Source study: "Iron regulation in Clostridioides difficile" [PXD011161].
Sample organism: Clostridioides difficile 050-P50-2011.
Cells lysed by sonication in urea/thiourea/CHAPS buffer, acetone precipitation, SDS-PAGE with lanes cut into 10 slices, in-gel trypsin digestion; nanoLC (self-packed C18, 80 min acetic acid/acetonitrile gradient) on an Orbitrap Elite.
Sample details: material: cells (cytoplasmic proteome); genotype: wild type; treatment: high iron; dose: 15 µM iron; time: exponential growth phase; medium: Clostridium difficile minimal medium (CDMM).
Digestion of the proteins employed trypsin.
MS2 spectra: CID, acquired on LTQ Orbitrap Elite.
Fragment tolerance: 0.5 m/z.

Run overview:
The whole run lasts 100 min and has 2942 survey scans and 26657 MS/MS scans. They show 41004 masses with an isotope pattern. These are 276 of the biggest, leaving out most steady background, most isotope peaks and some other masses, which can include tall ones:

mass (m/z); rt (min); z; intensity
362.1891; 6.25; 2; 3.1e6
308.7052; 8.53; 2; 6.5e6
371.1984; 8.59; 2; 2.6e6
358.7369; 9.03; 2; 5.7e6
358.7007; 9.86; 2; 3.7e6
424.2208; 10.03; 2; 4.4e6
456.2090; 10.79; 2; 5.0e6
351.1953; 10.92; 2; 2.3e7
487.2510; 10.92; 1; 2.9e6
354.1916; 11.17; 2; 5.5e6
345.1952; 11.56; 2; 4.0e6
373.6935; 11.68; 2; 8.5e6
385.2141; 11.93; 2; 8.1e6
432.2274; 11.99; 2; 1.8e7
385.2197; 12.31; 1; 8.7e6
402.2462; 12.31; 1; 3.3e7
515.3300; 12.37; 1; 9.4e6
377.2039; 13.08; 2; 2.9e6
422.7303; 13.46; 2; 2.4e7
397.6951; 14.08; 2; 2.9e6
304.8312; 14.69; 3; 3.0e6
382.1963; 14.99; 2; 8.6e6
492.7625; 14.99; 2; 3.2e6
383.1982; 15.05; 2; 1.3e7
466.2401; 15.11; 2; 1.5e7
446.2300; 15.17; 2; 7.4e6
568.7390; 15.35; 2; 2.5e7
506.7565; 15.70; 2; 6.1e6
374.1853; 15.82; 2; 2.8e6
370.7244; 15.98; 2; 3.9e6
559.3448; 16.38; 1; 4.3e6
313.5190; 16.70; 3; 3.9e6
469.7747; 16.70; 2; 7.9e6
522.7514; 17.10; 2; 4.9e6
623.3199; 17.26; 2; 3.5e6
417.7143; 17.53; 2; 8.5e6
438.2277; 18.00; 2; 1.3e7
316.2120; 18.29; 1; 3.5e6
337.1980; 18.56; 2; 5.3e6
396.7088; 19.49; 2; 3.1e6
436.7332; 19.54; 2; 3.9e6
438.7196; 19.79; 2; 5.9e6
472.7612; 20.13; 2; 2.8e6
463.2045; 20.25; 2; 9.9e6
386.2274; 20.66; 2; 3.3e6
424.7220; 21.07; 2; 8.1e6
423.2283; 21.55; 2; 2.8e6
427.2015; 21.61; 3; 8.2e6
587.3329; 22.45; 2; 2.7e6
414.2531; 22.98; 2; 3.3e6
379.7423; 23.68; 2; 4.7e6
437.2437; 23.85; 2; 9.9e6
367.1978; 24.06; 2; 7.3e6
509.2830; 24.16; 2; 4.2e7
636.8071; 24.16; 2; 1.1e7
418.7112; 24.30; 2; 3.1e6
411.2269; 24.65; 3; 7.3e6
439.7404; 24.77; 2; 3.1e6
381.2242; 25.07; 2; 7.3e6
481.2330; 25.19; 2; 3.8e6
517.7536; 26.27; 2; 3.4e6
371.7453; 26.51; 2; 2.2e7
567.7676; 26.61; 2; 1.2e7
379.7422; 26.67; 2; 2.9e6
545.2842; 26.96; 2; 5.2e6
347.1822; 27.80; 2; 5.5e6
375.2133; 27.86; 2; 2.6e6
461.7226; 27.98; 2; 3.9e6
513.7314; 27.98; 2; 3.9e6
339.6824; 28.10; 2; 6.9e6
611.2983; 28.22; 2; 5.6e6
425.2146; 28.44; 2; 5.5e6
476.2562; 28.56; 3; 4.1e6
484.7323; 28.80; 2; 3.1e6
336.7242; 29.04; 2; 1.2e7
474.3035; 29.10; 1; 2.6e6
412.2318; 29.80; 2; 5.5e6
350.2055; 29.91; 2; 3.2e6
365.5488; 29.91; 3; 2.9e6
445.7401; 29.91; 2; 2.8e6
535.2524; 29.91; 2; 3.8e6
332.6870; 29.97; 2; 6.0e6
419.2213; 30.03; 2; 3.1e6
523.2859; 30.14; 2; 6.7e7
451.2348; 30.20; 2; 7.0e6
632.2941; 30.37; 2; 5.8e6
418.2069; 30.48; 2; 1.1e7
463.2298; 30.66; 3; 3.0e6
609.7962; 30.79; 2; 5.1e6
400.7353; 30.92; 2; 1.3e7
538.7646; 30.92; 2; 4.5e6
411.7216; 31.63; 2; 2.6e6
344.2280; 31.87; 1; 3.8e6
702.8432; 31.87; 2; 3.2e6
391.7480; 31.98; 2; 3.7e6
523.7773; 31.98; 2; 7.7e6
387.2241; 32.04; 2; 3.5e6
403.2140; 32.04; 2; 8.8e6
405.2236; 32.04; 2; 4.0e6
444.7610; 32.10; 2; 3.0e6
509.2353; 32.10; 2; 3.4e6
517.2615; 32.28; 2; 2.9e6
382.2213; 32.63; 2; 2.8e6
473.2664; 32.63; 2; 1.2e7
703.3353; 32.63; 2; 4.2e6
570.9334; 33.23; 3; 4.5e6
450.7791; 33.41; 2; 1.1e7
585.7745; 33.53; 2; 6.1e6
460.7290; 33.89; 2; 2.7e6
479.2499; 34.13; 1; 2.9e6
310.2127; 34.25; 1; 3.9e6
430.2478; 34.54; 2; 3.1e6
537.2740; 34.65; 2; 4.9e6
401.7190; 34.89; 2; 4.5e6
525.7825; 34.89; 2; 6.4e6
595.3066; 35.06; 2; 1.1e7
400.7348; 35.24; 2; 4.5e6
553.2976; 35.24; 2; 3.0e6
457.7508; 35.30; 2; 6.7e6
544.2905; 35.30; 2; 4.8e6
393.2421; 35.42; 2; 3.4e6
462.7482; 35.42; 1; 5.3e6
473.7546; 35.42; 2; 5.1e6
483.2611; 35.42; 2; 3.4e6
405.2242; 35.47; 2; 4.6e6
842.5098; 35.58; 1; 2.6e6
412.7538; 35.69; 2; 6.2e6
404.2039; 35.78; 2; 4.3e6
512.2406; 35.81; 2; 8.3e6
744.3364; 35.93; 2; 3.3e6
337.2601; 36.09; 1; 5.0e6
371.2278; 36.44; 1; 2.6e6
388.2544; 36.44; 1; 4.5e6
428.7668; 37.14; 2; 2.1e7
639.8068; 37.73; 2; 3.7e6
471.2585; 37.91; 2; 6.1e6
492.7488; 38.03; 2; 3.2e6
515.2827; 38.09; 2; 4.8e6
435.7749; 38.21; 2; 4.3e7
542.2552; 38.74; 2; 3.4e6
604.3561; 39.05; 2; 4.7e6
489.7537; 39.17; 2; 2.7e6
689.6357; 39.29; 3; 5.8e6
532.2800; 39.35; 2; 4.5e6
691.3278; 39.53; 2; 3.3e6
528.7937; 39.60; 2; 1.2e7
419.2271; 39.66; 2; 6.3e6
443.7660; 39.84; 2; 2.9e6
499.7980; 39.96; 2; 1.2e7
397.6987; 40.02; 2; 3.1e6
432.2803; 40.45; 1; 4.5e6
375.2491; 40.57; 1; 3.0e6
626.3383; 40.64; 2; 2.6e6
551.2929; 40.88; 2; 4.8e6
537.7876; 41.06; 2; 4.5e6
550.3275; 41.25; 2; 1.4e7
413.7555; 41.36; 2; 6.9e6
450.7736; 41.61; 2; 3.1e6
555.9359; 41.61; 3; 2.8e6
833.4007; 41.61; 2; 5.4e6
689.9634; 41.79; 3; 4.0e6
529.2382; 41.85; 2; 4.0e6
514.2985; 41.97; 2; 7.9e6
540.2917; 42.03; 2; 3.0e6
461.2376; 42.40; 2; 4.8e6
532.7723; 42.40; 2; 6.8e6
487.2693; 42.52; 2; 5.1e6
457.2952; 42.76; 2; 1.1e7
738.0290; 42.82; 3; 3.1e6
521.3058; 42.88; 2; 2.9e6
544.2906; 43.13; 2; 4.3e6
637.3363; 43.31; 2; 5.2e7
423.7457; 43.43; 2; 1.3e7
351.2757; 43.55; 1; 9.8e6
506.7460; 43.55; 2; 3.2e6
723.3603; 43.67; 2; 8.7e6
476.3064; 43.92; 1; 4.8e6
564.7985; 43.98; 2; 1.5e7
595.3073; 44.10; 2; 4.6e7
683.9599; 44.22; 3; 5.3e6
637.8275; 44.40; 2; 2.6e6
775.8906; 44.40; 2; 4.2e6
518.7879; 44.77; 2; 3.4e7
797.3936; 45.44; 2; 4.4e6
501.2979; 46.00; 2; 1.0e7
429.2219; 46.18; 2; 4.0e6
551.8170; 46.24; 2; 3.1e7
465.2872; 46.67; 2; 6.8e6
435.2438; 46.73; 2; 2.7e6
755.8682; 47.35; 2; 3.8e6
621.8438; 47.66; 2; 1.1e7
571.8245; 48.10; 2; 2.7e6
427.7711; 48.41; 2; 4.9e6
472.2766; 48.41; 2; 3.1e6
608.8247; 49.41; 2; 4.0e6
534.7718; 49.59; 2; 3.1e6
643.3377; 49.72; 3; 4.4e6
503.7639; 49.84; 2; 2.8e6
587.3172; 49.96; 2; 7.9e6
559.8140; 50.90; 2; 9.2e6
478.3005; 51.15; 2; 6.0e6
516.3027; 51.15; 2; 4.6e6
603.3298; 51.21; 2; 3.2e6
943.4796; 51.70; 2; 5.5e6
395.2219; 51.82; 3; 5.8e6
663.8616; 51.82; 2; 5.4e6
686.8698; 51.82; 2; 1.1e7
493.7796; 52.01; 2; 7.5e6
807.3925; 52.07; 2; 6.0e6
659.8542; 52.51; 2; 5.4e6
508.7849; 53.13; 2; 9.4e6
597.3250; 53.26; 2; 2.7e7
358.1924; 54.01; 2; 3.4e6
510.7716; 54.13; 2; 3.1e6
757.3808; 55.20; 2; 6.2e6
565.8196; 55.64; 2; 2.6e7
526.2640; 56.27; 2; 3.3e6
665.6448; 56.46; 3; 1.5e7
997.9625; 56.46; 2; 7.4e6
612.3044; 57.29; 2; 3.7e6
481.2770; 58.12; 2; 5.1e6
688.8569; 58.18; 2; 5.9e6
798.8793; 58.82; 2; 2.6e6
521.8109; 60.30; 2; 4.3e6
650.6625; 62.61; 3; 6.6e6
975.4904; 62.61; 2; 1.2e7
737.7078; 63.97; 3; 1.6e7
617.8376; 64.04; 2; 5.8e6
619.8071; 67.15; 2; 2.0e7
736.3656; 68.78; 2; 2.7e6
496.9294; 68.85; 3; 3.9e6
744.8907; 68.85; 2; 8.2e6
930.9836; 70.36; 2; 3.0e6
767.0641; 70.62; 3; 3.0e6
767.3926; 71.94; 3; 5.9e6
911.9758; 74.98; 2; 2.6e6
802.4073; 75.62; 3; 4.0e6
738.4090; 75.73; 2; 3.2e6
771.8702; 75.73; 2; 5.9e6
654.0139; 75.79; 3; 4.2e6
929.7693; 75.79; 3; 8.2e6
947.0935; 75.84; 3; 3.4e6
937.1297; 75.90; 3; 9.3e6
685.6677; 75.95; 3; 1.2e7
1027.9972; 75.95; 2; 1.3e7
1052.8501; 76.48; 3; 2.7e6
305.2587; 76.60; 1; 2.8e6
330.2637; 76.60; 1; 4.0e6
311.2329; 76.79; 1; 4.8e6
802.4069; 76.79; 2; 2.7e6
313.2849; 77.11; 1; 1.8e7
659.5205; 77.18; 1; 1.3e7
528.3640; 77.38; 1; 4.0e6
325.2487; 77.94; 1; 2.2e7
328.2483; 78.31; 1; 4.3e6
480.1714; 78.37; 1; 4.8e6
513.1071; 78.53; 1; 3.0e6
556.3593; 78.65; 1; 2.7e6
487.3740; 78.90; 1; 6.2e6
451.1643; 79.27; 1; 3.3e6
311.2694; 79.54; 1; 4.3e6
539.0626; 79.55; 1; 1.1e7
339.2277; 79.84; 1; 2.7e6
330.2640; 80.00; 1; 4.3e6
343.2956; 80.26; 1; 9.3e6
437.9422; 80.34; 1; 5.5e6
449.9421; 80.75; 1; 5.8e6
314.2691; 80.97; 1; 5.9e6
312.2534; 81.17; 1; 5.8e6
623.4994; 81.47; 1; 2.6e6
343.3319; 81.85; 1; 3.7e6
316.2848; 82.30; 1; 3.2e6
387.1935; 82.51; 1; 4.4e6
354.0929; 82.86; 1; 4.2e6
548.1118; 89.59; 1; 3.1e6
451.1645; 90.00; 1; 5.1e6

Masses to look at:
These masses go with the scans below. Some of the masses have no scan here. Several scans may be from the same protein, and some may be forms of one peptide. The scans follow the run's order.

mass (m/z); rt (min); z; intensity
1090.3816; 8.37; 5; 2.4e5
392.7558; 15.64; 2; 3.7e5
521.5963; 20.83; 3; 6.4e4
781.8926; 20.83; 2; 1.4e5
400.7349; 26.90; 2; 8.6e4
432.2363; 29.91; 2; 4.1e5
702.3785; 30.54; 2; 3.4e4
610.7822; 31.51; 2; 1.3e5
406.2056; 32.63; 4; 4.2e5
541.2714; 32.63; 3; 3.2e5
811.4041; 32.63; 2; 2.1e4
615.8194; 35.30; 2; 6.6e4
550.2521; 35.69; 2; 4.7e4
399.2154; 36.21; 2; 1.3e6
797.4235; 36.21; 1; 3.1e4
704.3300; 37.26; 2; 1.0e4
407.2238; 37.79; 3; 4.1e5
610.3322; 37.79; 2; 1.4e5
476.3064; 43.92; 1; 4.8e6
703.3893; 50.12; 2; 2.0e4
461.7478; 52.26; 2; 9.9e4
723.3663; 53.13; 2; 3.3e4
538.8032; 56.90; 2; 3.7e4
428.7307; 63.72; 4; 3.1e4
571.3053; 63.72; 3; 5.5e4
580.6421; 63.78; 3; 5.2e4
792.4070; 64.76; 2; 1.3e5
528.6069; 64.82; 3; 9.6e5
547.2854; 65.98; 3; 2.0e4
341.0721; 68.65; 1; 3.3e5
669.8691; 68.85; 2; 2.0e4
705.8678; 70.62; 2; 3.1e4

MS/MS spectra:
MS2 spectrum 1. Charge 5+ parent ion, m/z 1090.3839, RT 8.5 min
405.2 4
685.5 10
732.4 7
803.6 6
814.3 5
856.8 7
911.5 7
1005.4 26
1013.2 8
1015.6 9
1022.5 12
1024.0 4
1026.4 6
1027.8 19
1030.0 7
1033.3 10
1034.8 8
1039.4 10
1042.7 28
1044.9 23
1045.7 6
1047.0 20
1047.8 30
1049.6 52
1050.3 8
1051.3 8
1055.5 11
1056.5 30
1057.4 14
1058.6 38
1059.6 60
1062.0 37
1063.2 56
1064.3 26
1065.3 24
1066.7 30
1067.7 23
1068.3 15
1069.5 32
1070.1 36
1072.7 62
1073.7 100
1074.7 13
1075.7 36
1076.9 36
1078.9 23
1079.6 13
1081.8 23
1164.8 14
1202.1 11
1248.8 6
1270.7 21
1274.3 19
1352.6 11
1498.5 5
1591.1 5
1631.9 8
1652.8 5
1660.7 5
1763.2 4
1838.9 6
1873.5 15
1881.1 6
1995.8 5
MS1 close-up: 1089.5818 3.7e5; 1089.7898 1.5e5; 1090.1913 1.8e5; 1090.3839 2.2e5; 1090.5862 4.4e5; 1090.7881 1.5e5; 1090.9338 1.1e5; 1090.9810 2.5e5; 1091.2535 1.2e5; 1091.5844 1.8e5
Candidate: unassigned

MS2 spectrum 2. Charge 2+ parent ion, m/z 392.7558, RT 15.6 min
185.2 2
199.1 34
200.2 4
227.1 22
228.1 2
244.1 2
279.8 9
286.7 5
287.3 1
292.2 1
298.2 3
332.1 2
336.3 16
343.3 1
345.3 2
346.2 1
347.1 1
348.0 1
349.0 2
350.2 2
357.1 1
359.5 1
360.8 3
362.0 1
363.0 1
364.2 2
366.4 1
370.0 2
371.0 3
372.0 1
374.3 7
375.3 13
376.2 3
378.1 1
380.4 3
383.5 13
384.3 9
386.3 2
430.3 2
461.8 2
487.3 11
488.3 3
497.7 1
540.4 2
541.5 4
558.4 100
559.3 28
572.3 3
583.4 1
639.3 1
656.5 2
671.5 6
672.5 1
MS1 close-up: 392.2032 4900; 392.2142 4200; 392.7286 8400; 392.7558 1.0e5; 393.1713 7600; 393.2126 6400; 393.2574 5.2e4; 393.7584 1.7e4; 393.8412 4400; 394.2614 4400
Candidate: LLASRPK - 0.90
Protein: Membrane protein (SAMEA1710456_02753, A0AAX3H3I9)
Marked peaks: [(199.1, "a2"), (227.1, "b2"), (279.8, "y5++"), (298.2, "b3"), (336.3, "y6++"), (487.3, "y4"), (488.3, "y4 isotope"), (540.4, "y5-H2O"), (541.5, "b5"), (558.4, "y5"), (559.3, "y5 isotope"), (671.5, "y6"), (672.5, "y6 isotope")]

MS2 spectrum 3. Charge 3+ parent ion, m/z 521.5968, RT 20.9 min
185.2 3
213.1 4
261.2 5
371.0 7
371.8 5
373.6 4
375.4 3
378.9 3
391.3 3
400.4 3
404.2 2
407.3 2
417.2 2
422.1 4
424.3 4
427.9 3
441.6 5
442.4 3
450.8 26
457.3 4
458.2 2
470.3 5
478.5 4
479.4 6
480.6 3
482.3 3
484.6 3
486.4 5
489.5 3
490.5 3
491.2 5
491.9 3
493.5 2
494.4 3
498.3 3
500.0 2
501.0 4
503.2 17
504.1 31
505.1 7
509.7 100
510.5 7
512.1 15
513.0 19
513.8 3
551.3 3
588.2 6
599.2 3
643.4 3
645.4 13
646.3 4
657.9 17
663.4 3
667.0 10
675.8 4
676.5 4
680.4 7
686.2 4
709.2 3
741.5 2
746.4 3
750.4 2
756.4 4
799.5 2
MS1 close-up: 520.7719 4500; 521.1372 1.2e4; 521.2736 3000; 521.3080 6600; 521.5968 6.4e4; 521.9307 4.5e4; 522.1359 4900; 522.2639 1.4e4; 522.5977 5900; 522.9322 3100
Candidate: VINSSGASTTGGNNVGK - 0.90
Protein: PTS system fructose-like transporter subunit IIC (fryC, A0AAX3GXL6)
Marked peaks: [(213.1, "b2"), (417.2, "y4"), (450.8, "b10-H2O++"), (503.2, "y11++"), (588.2, "y6"), (645.4, "y7"), (646.3, "y7 isotope"), (667.0, "y15-H2O++"), (746.4, "y8")]

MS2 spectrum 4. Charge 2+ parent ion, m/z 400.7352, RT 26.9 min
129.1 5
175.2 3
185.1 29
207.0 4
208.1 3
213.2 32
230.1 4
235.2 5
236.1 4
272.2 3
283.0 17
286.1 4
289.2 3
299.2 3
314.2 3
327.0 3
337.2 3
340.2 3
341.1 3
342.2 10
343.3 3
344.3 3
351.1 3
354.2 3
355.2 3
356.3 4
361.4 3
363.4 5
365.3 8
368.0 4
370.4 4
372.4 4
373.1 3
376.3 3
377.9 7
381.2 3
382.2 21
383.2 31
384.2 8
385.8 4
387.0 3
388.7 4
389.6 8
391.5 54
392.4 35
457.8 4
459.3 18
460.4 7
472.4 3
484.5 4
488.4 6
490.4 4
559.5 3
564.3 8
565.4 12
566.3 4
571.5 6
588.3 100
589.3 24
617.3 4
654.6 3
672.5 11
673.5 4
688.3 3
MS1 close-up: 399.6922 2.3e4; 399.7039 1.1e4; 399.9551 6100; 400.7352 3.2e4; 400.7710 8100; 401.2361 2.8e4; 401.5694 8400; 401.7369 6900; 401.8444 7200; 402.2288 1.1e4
Candidate: VLEAVNR - 0.95
Protein: tRNA-2-methylthio-N(6)-dimethylallyladenosine synthase (miaB, Q187U6)
Marked peaks: [(175.2, "y1"), (185.1, "a2"), (213.2, "b2"), (272.2, "y2-NH3"), (289.2, "y2"), (314.2, "a3"), (342.2, "b3"), (391.5, "prec-H2O++"), (459.3, "y4"), (460.4, "y4 isotope"), (588.3, "y5"), (589.3, "y5 isotope")]

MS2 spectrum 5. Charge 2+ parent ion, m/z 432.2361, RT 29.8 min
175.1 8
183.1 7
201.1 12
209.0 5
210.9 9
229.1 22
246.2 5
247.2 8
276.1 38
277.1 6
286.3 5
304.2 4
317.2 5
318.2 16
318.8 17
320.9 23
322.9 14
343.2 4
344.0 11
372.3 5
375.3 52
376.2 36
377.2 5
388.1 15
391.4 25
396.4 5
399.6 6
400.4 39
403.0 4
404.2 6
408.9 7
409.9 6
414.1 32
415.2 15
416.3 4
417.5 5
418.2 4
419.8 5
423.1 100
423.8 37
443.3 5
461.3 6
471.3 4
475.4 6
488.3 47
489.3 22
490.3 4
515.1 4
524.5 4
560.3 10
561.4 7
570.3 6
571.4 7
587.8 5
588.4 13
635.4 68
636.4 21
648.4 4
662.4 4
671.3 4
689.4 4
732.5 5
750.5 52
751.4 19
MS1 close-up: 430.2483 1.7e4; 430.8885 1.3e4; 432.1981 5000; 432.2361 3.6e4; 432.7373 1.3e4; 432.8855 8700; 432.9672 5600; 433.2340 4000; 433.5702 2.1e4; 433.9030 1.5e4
Candidate: IDM[+15.9949]LVTR - 0.99
Protein: Membrane protein (SAMEA1710456_02753, A0AAX3H3I9)
Marked peaks: [(175.1, "y1"), (201.1, "a2"), (210.9, "b2-H2O"), (229.1, "b2"), (276.1, "y2"), (318.2, "y5++"), (375.3, "y3"), (423.1, "prec-H2O++"), (488.3, "y4"), (560.3, "a5"), (570.3, "b5-H2O"), (588.4, "b5"), (635.4, "y5"), (636.4, "y5 isotope"), (671.3, "b6-H2O"), (689.4, "b6"), (732.5, "y6-H2O"), (750.5, "y6"), (751.4, "y6 isotope")]

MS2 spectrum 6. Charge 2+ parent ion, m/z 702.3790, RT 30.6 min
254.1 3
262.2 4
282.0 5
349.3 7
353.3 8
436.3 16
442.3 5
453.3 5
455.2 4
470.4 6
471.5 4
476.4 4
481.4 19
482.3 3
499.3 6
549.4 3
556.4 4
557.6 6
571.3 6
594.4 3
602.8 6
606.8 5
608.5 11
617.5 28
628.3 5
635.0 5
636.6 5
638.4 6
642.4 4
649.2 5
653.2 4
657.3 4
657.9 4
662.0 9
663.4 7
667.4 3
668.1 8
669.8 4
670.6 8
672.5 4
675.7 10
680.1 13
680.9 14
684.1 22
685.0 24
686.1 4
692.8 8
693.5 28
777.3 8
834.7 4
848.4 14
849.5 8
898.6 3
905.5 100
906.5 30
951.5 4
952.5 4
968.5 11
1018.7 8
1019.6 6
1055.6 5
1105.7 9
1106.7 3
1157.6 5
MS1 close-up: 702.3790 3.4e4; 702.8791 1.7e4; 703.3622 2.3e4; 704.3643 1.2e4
Candidate: VAQSIGANNISTTK - 0.99
Protein: Probable multidrug resistance protein NorM (norM_1, A0AB74QA48)
Marked peaks: [(349.3, "y3"), (436.3, "y4"), (453.3, "y9++"), (481.4, "b5-H2O"), (499.3, "b5"), (549.4, "y5"), (556.4, "b6"), (608.5, "y12-H2O++"), (617.5, "y12++"), (663.4, "y6"), (693.5, "prec-H2O++"), (777.3, "y7"), (848.4, "y8"), (849.5, "y8 isotope"), (905.5, "y9"), (906.5, "y9 isotope"), (951.5, "b10-NH3"), (968.5, "b10"), (1018.7, "y10"), (1019.6, "y10 isotope"), (1055.6, "b11"), (1105.7, "y11"), (1106.7, "y11 isotope")]

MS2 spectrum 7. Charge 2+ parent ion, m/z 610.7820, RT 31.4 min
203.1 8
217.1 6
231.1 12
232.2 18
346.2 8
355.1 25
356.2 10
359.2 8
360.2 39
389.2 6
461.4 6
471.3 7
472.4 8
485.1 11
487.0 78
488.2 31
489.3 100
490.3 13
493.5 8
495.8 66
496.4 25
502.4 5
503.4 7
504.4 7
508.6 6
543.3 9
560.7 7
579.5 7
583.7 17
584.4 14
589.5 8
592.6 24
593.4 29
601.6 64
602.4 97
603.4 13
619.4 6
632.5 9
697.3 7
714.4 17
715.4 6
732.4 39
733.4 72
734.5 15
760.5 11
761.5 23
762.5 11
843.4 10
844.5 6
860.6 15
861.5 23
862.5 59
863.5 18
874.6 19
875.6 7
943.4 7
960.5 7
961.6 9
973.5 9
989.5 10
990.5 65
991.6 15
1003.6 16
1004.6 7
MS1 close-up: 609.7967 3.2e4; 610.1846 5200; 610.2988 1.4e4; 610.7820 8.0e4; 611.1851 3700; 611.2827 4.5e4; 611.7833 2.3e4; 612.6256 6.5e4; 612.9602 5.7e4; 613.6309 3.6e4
Candidate: M[+15.9949]INEDNNNLK - 0.35; else something else - 0.65
Protein: SPBc2 prophage-derived single-strand DNA-specific exonuclease yorK (yorK, A0A9X8WRS3), if the peptide is right
Marked peaks: [(359.2, "y6++"), (471.3, "y4-NH3"), (601.6, "prec-H2O++"), (602.4, "y5"), (603.4, "y5 isotope"), (619.4, "b5"), (733.4, "b6"), (734.5, "b6 isotope"), (960.5, "y8"), (961.6, "b8")]

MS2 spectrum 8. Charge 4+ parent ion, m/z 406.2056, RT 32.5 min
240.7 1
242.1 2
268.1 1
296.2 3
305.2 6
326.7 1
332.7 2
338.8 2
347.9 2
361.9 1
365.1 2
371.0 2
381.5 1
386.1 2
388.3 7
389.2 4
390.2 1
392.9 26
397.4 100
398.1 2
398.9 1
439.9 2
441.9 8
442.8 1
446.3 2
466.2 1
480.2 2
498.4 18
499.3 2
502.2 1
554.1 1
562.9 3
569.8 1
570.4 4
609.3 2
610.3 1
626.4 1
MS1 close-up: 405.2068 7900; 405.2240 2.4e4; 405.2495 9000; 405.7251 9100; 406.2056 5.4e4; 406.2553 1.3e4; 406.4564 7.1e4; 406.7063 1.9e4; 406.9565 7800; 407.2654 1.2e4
Candidate: ERPDEIRPYTM[+15.9949]AK - 0.98
Protein: Amino acid permease (BN1095_620056, A0A031WAT8)
Marked peaks: [(371.0, "b6++"), (441.9, "y7++"), (498.4, "y8++ or y12+++"), (562.9, "y9++")]

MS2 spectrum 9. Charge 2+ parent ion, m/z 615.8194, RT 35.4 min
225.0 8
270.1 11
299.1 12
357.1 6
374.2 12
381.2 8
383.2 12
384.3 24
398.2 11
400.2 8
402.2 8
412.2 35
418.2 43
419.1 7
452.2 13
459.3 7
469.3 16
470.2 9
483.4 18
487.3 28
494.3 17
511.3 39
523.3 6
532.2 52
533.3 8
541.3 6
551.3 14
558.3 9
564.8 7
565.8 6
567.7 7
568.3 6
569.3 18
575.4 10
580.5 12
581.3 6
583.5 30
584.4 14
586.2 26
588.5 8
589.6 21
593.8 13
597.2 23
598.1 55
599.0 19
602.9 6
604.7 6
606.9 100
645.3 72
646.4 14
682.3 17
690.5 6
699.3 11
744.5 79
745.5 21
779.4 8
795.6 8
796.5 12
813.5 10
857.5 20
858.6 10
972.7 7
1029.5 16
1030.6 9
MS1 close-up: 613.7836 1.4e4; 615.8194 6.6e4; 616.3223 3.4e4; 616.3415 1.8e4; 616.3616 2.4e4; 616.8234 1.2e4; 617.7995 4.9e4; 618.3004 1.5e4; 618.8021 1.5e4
Candidate: SNGDIVLNPSSK - 0.99
Protein: EAL domain-containing protein (BN1096_520035, A0A031WCT6)
Marked peaks: [(357.1, "b4-NH3"), (374.2, "b4"), (400.2, "y4-H2O"), (418.2, "y4"), (419.1, "y4 isotope"), (459.3, "a5"), (469.3, "b5-H2O"), (487.3, "b5"), (532.2, "y5"), (533.3, "y5 isotope"), (558.3, "a6"), (568.3, "b6-H2O"), (569.3, "b6-NH3"), (586.2, "b6"), (606.9, "prec-H2O++"), (645.3, "y6"), (646.4, "y6 isotope"), (682.3, "b7-NH3"), (699.3, "b7"), (744.5, "y7"), (745.5, "y7 isotope"), (813.5, "b8"), (857.5, "y8"), (858.6, "y8 isotope"), (1029.5, "y10"), (1030.6, "y10 isotope")]

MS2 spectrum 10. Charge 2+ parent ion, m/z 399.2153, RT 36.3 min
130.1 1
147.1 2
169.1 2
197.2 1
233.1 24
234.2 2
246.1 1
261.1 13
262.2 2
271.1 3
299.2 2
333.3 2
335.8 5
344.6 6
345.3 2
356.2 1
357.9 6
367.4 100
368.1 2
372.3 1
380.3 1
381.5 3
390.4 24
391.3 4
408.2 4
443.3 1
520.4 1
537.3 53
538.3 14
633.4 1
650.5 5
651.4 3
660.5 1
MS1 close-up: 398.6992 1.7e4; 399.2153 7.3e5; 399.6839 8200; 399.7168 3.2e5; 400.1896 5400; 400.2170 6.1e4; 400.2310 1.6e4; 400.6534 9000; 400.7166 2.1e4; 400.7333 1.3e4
Candidate: M[+15.9949]LFGSVK - 0.99
Protein: Amino acid permease (BN1095_620056, A0A031WAT8)
Marked peaks: [(147.1, "y1"), (233.1, "a2"), (261.1, "b2"), (333.3, "y3"), (408.2, "b3"), (537.3, "y5"), (538.3, "y5 isotope"), (650.5, "y6")]

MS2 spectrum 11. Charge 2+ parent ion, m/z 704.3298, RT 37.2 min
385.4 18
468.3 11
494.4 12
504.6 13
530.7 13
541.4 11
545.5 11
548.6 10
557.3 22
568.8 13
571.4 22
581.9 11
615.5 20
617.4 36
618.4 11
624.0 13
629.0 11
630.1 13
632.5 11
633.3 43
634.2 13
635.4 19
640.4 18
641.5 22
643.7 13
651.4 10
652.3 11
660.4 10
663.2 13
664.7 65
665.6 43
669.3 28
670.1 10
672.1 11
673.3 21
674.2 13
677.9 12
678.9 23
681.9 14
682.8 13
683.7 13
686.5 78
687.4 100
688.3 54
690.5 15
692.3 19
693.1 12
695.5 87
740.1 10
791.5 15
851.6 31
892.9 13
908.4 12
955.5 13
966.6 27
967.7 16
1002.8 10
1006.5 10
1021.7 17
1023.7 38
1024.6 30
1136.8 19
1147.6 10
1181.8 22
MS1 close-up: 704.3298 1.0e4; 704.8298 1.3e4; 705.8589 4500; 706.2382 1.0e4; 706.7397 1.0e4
Candidate: AAELGDFSNNQNK - 0.99
Protein: PTS system transporter subunit IIABC (fruA_7, A0A381KJH8)
Marked peaks: [(385.4, "b4"), (617.4, "y5"), (618.4, "y5 isotope"), (633.3, "y11++"), (686.5, "b7-H2O"), (687.4, "y6-NH3 or b7-NH3"), (695.5, "prec-H2O++"), (791.5, "b8"), (851.6, "y7"), (966.6, "y8"), (967.7, "y8 isotope"), (1023.7, "y9"), (1024.6, "y9 isotope"), (1136.8, "y10"), (1147.6, "b11")]

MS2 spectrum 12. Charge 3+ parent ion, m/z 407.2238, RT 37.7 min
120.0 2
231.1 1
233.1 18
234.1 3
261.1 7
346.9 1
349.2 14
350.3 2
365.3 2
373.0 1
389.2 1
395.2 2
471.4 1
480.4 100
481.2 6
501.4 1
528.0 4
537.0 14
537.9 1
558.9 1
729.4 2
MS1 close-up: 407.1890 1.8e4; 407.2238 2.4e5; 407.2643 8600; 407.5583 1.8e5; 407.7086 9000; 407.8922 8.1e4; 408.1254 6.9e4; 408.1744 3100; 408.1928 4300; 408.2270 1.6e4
Candidate: FITEIDKPEK - 0.99
Protein: Amino acid permease (BN1095_620056, A0A031WAT8)
Marked peaks: [(233.1, "a2"), (261.1, "b2"), (480.4, "y8++"), (537.0, "y9++"), (729.4, "y6")]

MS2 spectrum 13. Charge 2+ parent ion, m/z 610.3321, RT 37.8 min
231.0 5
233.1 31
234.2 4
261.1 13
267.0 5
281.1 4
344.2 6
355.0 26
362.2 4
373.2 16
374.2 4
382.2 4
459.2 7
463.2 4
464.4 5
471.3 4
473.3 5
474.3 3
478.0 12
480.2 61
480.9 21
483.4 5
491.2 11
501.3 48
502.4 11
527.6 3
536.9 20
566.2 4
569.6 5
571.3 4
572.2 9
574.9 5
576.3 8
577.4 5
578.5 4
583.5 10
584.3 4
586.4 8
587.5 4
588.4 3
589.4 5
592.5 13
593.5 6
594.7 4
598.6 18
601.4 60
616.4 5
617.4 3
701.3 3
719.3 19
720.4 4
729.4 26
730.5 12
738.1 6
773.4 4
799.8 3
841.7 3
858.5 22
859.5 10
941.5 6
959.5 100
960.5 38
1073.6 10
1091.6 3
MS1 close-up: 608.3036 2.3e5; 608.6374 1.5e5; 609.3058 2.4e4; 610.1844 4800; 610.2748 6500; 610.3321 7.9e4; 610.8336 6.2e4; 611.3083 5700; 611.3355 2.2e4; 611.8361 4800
Same neutral mass as scan 12, at another charge and at about the same time. The peaks in common include that scan's b2, y6, y8++ and y9++.
Candidate: FITEIDKPEK - 0.99
Protein: Amino acid permease (BN1095_620056, A0A031WAT8)
Marked peaks: [(233.1, "a2"), (261.1, "b2"), (344.2, "b3-H2O"), (362.2, "b3"), (373.2, "y3"), (374.2, "y3 isotope"), (463.2, "a4"), (473.3, "b4-H2O"), (480.2, "y8++"), (483.4, "y4-H2O"), (491.2, "b4"), (501.3, "y4"), (502.4, "y4 isotope"), (536.9, "y9++"), (576.3, "a5"), (586.4, "b5-H2O"), (587.5, "b5-H2O isotope"), (601.4, "prec-H2O++"), (616.4, "y5"), (701.3, "b6-H2O"), (719.3, "b6"), (720.4, "b6 isotope"), (729.4, "y6"), (730.5, "y6 isotope"), (858.5, "y7"), (859.5, "y7 isotope"), (941.5, "y8-H2O"), (959.5, "y8"), (960.5, "y8 isotope"), (1073.6, "b9")]

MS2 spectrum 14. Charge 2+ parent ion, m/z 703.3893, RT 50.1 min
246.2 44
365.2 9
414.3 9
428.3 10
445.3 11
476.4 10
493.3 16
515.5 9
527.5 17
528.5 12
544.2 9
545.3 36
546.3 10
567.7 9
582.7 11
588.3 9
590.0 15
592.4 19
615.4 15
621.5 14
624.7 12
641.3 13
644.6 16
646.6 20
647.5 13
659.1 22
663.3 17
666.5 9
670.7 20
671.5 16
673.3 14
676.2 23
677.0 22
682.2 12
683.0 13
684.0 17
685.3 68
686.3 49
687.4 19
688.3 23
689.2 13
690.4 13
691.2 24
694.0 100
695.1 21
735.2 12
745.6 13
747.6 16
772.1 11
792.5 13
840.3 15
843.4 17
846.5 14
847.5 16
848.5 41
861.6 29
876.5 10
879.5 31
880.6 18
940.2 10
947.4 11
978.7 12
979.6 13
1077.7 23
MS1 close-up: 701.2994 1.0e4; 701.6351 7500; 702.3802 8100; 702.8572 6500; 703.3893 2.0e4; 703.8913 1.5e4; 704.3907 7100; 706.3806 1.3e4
Candidate: SQIVVSSIVQM[+15.9949]AK - 0.99
Protein: EAL domain-containing protein (BN1096_520035, A0A031WCT6)
Marked peaks: [(365.2, "y3"), (428.3, "b4"), (493.3, "y4"), (527.5, "b5"), (592.4, "y5"), (694.0, "prec-H2O++"), (792.5, "y7"), (879.5, "y8"), (880.6, "y8 isotope"), (978.7, "y9"), (1077.7, "y10")]

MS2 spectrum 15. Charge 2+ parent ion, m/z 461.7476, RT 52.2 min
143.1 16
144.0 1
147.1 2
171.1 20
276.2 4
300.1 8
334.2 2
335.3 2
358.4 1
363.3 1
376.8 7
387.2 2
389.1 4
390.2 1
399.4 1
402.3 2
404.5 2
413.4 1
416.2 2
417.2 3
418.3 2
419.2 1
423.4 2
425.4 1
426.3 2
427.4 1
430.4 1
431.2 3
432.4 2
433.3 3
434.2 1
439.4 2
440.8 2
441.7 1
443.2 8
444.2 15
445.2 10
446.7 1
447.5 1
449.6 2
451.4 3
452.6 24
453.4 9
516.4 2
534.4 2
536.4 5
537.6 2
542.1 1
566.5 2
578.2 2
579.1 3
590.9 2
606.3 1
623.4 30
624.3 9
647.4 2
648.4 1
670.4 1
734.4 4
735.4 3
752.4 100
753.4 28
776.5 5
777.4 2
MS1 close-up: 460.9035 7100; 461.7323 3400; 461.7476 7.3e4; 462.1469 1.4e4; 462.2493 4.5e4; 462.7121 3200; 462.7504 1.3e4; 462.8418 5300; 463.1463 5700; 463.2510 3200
Candidate: GIESFIEK - 0.99
Protein: Membrane protein (SAMEA1710456_02753, A0AAX3H3I9)
Marked peaks: [(143.1, "a2"), (171.1, "b2"), (276.2, "y2"), (300.1, "b3"), (376.8, "y6++"), (387.2, "b4"), (389.1, "y3"), (390.2, "y3 isotope"), (433.3, "y7++"), (452.6, "prec-H2O++"), (534.4, "b5"), (536.4, "y4"), (537.6, "y4 isotope"), (623.4, "y5"), (624.3, "y5 isotope"), (647.4, "b6"), (648.4, "b6 isotope"), (734.4, "y6-H2O"), (752.4, "y6"), (753.4, "y6 isotope"), (776.5, "b7"), (777.4, "b7 isotope")]

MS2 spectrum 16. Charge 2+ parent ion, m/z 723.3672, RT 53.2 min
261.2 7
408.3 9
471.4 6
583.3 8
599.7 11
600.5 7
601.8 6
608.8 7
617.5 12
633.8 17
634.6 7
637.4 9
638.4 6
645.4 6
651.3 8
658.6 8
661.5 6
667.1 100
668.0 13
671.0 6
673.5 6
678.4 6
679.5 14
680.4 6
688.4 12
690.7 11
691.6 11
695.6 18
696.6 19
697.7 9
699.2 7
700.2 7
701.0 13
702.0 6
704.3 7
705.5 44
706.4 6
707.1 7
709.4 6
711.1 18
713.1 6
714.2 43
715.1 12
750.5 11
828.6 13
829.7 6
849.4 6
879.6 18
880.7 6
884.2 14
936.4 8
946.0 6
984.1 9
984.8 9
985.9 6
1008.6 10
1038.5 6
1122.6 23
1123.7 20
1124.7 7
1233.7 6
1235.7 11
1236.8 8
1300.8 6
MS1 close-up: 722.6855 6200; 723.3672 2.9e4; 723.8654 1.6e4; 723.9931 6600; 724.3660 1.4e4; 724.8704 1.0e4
Candidate: IPINEEINDFNK - 0.99
Protein: Riboflavin biosynthesis protein RibBA (ribBA, Q186Q4)
Marked peaks: [(261.2, "y2"), (408.3, "y3"), (637.4, "y5"), (667.1, "y11++"), (679.5, "b6-NH3"), (680.4, "b6-NH3 isotope"), (696.6, "b6"), (697.7, "b6 isotope"), (714.2, "prec-H2O++"), (750.5, "y6"), (879.6, "y7"), (880.7, "y7 isotope"), (1008.6, "y8"), (1038.5, "b9"), (1122.6, "y9"), (1123.7, "y9 isotope"), (1235.7, "y10"), (1236.8, "y10 isotope")]

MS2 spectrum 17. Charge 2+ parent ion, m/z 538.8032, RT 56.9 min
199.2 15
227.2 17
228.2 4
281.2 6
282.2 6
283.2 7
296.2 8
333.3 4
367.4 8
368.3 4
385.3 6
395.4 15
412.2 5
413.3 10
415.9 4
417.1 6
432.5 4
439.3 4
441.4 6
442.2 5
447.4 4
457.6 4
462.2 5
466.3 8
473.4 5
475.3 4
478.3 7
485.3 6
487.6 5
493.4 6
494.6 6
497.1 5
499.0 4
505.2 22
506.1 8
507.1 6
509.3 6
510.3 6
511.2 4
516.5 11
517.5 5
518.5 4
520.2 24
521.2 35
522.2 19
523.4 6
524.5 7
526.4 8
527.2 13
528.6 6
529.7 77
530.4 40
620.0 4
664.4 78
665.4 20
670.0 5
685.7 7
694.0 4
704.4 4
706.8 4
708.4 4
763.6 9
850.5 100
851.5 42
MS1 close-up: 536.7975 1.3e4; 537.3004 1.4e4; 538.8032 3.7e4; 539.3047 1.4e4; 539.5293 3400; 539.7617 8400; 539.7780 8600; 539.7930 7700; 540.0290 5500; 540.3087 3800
Candidate: ILSVPTFN[+0.9840]GK - 0.90
Protein: EAL domain-containing protein (BN1096_520035, A0A031WCT6)
Marked peaks: [(199.2, "a2"), (227.2, "b2"), (296.2, "b3-H2O"), (385.3, "a4"), (395.4, "b4-H2O"), (413.3, "b4"), (466.3, "y4"), (529.7, "prec-H2O++"), (664.4, "y6"), (665.4, "y6 isotope"), (763.6, "y7"), (850.5, "y8"), (851.5, "y8 isotope")]

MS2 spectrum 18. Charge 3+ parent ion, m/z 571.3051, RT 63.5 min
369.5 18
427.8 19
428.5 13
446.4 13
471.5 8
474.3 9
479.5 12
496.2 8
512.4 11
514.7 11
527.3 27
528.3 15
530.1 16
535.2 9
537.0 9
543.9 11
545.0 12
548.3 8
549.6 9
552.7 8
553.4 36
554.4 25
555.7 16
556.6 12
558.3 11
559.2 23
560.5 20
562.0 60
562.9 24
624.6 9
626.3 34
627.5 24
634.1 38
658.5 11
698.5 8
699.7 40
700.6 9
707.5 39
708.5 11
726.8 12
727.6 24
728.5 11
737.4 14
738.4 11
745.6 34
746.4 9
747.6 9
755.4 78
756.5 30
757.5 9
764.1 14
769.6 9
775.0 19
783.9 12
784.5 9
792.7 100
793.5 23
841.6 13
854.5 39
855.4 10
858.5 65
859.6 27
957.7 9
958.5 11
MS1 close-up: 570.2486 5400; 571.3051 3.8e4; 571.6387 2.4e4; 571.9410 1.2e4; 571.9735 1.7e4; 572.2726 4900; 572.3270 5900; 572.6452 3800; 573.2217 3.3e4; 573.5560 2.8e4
Candidate: KGIFPDSLVEVNEHK - 0.99
Protein: Amino acid permease (BN1095_620056, A0A031WAT8)
Marked peaks: [(427.8, "y7++"), (446.4, "b4"), (479.5, "b9++"), (527.3, "y4"), (543.9, "b10++"), (626.3, "y5"), (634.1, "y11++"), (707.5, "y12++"), (737.4, "y6-H2O"), (745.6, "b7"), (746.4, "b7 isotope"), (755.4, "y6"), (756.5, "y6 isotope"), (764.1, "y13++"), (792.7, "y14++"), (854.5, "y7"), (855.4, "y7 isotope"), (858.5, "b8"), (859.6, "b8 isotope")]

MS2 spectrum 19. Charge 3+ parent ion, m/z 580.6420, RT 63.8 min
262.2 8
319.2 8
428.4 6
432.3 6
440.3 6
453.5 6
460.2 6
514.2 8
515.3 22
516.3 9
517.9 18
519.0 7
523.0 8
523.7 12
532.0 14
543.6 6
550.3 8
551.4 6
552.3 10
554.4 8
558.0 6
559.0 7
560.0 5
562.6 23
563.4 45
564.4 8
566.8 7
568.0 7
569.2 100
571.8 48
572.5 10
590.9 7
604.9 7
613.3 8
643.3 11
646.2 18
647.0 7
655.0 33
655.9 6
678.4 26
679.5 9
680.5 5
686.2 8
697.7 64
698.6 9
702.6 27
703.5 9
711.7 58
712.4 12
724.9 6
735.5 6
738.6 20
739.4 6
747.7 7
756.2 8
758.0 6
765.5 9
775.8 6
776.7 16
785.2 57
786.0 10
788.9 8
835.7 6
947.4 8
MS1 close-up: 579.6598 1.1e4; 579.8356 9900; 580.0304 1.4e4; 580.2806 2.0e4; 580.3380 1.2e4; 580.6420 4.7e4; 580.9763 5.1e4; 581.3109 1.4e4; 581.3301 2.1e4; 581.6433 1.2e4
Candidate: GNFLKPFGNSYSPAIK - 0.99
Protein: Membrane protein (SAMEA1710456_02753, A0AAX3H3I9)
Marked peaks: [(319.2, "b3"), (428.4, "y4"), (432.3, "b4"), (440.3, "y8++"), (515.3, "y5"), (516.3, "y5 isotope"), (523.0, "b10-H2O++"), (532.0, "b10++"), (590.9, "y11++"), (613.3, "b11++"), (655.0, "y12++"), (678.4, "y6"), (679.5, "y6 isotope"), (711.7, "y13++"), (765.5, "y7"), (785.2, "y14++")]

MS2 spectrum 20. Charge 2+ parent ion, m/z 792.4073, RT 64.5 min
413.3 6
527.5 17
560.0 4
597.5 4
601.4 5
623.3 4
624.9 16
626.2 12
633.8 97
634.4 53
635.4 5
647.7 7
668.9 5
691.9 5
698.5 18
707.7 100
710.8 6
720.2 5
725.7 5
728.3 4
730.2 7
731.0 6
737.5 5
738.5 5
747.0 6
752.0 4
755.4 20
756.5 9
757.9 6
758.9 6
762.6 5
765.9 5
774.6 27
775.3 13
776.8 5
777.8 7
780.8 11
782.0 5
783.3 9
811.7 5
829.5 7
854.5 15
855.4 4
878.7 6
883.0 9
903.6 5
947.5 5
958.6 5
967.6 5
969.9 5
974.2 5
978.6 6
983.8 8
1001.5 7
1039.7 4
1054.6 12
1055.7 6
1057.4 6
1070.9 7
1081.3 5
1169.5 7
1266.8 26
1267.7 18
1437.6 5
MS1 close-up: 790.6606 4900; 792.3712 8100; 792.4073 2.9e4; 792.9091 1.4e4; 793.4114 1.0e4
Relative to scan 18, the neutral mass is about 128.09 Da lighter. Shared peaks include that scan's y4, y5, y6, y7, y11++ and y12++.
Candidate: GIFPDSLVEVNEHK - 0.99
Protein: Amino acid permease (BN1095_620056, A0A031WAT8)
Marked peaks: [(413.3, "y3"), (527.5, "y4"), (624.9, "y11-H2O++"), (626.2, "y5"), (633.8, "y11++"), (698.5, "y12-H2O++"), (707.7, "y12++"), (737.5, "y6-H2O"), (738.5, "y6-NH3"), (755.4, "y6"), (756.5, "y6 isotope"), (783.3, "prec-H2O++"), (829.5, "b8"), (854.5, "y7"), (855.4, "y7 isotope"), (958.6, "b9"), (967.6, "y8"), (1039.7, "b10-H2O"), (1054.6, "y9"), (1055.7, "y9 isotope"), (1169.5, "y10"), (1266.8, "y11"), (1267.7, "y11 isotope")]

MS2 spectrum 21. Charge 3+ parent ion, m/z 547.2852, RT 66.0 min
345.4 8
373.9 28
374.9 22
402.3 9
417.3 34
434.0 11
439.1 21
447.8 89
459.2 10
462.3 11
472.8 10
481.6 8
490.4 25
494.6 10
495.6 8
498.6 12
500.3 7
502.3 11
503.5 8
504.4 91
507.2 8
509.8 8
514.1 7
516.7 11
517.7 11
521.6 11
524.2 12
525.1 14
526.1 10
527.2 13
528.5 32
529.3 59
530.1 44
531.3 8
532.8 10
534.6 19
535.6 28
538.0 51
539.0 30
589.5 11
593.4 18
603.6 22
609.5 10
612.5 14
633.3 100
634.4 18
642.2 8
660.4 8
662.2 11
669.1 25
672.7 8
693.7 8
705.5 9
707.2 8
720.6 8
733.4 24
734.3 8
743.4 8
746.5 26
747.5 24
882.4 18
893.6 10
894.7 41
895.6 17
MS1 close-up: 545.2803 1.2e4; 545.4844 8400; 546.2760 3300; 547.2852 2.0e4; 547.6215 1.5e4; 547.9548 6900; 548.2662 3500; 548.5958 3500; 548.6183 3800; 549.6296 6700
Candidate: VHLENPGFISELER - 0.99
Protein: EAL domain-containing protein (BN1096_520035, A0A031WCT6)
Marked peaks: [(417.3, "y3"), (504.4, "b9++"), (593.4, "b5"), (612.5, "b11++"), (633.3, "y5"), (634.4, "y5 isotope"), (669.1, "b12++"), (733.4, "b13++"), (746.5, "y6"), (893.6, "y7")]

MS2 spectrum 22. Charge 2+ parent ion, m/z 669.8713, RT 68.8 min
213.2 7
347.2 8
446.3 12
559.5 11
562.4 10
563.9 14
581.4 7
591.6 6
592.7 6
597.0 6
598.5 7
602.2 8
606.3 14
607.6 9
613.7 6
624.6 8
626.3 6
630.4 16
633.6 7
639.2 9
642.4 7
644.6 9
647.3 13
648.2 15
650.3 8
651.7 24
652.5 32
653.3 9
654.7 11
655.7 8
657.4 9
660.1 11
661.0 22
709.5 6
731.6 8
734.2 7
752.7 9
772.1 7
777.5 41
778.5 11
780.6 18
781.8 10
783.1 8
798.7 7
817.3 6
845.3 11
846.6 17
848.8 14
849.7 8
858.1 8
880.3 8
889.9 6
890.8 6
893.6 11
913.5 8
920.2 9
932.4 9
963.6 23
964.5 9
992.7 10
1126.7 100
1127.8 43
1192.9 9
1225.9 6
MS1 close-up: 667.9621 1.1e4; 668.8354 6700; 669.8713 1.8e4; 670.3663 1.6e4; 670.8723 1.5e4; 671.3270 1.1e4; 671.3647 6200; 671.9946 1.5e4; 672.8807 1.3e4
Candidate: IVYDAFAIVAEK - 0.99
Protein: Small ribosomal subunit protein uS7 (rpsG, Q18CF5)
Marked peaks: [(213.2, "b2"), (347.2, "y3"), (446.3, "y4"), (559.5, "y5"), (562.4, "b5"), (563.9, "y10++"), (613.7, "y11++"), (630.4, "y6"), (661.0, "prec-H2O++"), (709.5, "b6"), (777.5, "y7"), (778.5, "y7 isotope"), (780.6, "b7"), (893.6, "b8"), (963.6, "y9"), (964.5, "y9 isotope"), (992.7, "b9"), (1126.7, "y10"), (1127.8, "y10 isotope")]

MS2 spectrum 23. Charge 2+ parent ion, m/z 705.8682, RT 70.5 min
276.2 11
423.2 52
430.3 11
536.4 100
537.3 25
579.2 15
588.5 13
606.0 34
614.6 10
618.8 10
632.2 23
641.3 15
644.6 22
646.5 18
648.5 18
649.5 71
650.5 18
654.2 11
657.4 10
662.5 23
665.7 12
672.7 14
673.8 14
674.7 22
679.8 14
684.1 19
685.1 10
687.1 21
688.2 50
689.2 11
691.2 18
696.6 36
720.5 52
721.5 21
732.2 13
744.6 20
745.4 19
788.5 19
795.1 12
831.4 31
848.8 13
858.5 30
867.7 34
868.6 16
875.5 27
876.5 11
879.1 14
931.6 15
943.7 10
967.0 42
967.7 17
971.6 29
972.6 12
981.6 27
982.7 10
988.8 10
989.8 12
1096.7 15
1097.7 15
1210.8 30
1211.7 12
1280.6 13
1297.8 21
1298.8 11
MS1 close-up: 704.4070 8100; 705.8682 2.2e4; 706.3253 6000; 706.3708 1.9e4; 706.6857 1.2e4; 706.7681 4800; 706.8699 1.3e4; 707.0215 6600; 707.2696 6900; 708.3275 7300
Candidate: ISNDNFAIIFEK - 0.99
Protein: EAL domain-containing protein (BN1096_520035, A0A031WCT6)
Marked peaks: [(276.2, "y2"), (423.2, "y3"), (430.3, "b4"), (536.4, "y4"), (537.3, "y4 isotope"), (606.0, "y10++"), (649.5, "y5 or y11++"), (696.6, "prec-H2O++"), (720.5, "y6"), (721.5, "y6 isotope"), (858.5, "b8-NH3"), (867.7, "y7"), (868.6, "y7 isotope"), (875.5, "b8"), (876.5, "b8 isotope"), (971.6, "b9-NH3"), (972.6, "b9-NH3 isotope"), (981.6, "y8"), (982.7, "y8 isotope"), (1096.7, "y9"), (1210.8, "y10"), (1211.7, "y10 isotope"), (1297.8, "y11"), (1298.8, "y11 isotope")]

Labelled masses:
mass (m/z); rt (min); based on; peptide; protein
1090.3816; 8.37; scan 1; unassigned; -
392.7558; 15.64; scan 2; LLASRPK; Membrane protein (A0AAX3H3I9)
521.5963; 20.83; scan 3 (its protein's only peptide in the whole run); VINSSGASTTGGNNVGK; fryC (rests on one peptide)
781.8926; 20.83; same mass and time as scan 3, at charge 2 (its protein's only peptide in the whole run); VINSSGASTTGGNNVGK; fryC (rests on one peptide)
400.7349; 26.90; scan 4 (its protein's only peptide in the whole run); VLEAVNR; miaB (rests on one peptide)
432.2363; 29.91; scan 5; IDM[+15.9949]LVTR; Membrane protein (A0AAX3H3I9)
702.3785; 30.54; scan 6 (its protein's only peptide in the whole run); VAQSIGANNISTTK; Probable multidrug resistance protein NorM (A0AB74QA48) (rests on one peptide)
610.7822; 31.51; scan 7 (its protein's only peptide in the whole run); M[+15.9949]INEDNNNLK (only a guess); yorK, if the peptide is right (rests on one peptide)
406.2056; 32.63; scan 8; ERPDEIRPYTM[+15.9949]AK; Amino acid permease (A0A031WAT8)
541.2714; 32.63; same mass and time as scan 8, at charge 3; ERPDEIRPYTM[+15.9949]AK; Amino acid permease (A0A031WAT8)
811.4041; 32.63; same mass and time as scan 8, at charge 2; ERPDEIRPYTM[+15.9949]AK; Amino acid permease (A0A031WAT8)
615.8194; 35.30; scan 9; SNGDIVLNPSSK; EAL domain-containing protein (A0A031WCT6)
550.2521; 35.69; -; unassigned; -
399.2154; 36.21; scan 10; M[+15.9949]LFGSVK; Amino acid permease (A0A031WAT8)
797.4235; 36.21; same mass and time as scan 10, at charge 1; M[+15.9949]LFGSVK; Amino acid permease (A0A031WAT8)
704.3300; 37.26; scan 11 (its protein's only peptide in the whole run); AAELGDFSNNQNK; PTS system transporter subunit IIABC (A0A381KJH8) (rests on one peptide)
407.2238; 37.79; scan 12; FITEIDKPEK; Amino acid permease (A0A031WAT8)
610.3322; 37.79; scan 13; FITEIDKPEK; Amino acid permease (A0A031WAT8)
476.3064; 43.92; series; probably a PEG-type polymer or detergent, one of a series 44.026 Da apart in neutral mass; -
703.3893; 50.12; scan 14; SQIVVSSIVQM[+15.9949]AK; EAL domain-containing protein (A0A031WCT6)
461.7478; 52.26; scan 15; GIESFIEK; Membrane protein (A0AAX3H3I9)
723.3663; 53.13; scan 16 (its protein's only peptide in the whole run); IPINEEINDFNK; ribBA (rests on one peptide)
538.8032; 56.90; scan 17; ILSVPTFN[+0.9840]GK; EAL domain-containing protein (A0A031WCT6)
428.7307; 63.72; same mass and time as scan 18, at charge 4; KGIFPDSLVEVNEHK; Amino acid permease (A0A031WAT8)
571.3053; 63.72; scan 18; KGIFPDSLVEVNEHK; Amino acid permease (A0A031WAT8)
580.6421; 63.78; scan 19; GNFLKPFGNSYSPAIK; Membrane protein (A0AAX3H3I9)
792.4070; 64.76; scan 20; GIFPDSLVEVNEHK; Amino acid permease (A0A031WAT8)
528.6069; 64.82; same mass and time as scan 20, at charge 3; GIFPDSLVEVNEHK; Amino acid permease (A0A031WAT8)
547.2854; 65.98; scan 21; VHLENPGFISELER; EAL domain-containing protein (A0A031WCT6)
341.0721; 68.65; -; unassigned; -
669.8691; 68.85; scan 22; IVYDAFAIVAEK; rpsG
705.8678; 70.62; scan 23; ISNDNFAIIFEK; EAL domain-containing protein (A0A031WCT6)

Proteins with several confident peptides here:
- Scans 2, 5, 15 and 19: 4 peptides of Membrane protein (SAMEA1710456_02753, A0AAX3H3I9). These scans cover residues 145-151, 261-267, 277-292 and 323-330 of its 385 residues.
- Scans 8, 10, 12, 13, 18 and 20: 5 peptides of Amino acid permease (BN1095_620056, A0A031WAT8). These scans cover residues 220-229, 311-332 and 390-402 of its 467 residues.
- Scans 9, 14, 17, 21 and 23: 5 peptides of EAL domain-containing protein (BN1096_520035, A0A031WCT6). These scans cover residues 184-193, 201-212, 403-414, 595-608 and 689-701 of its 759 residues.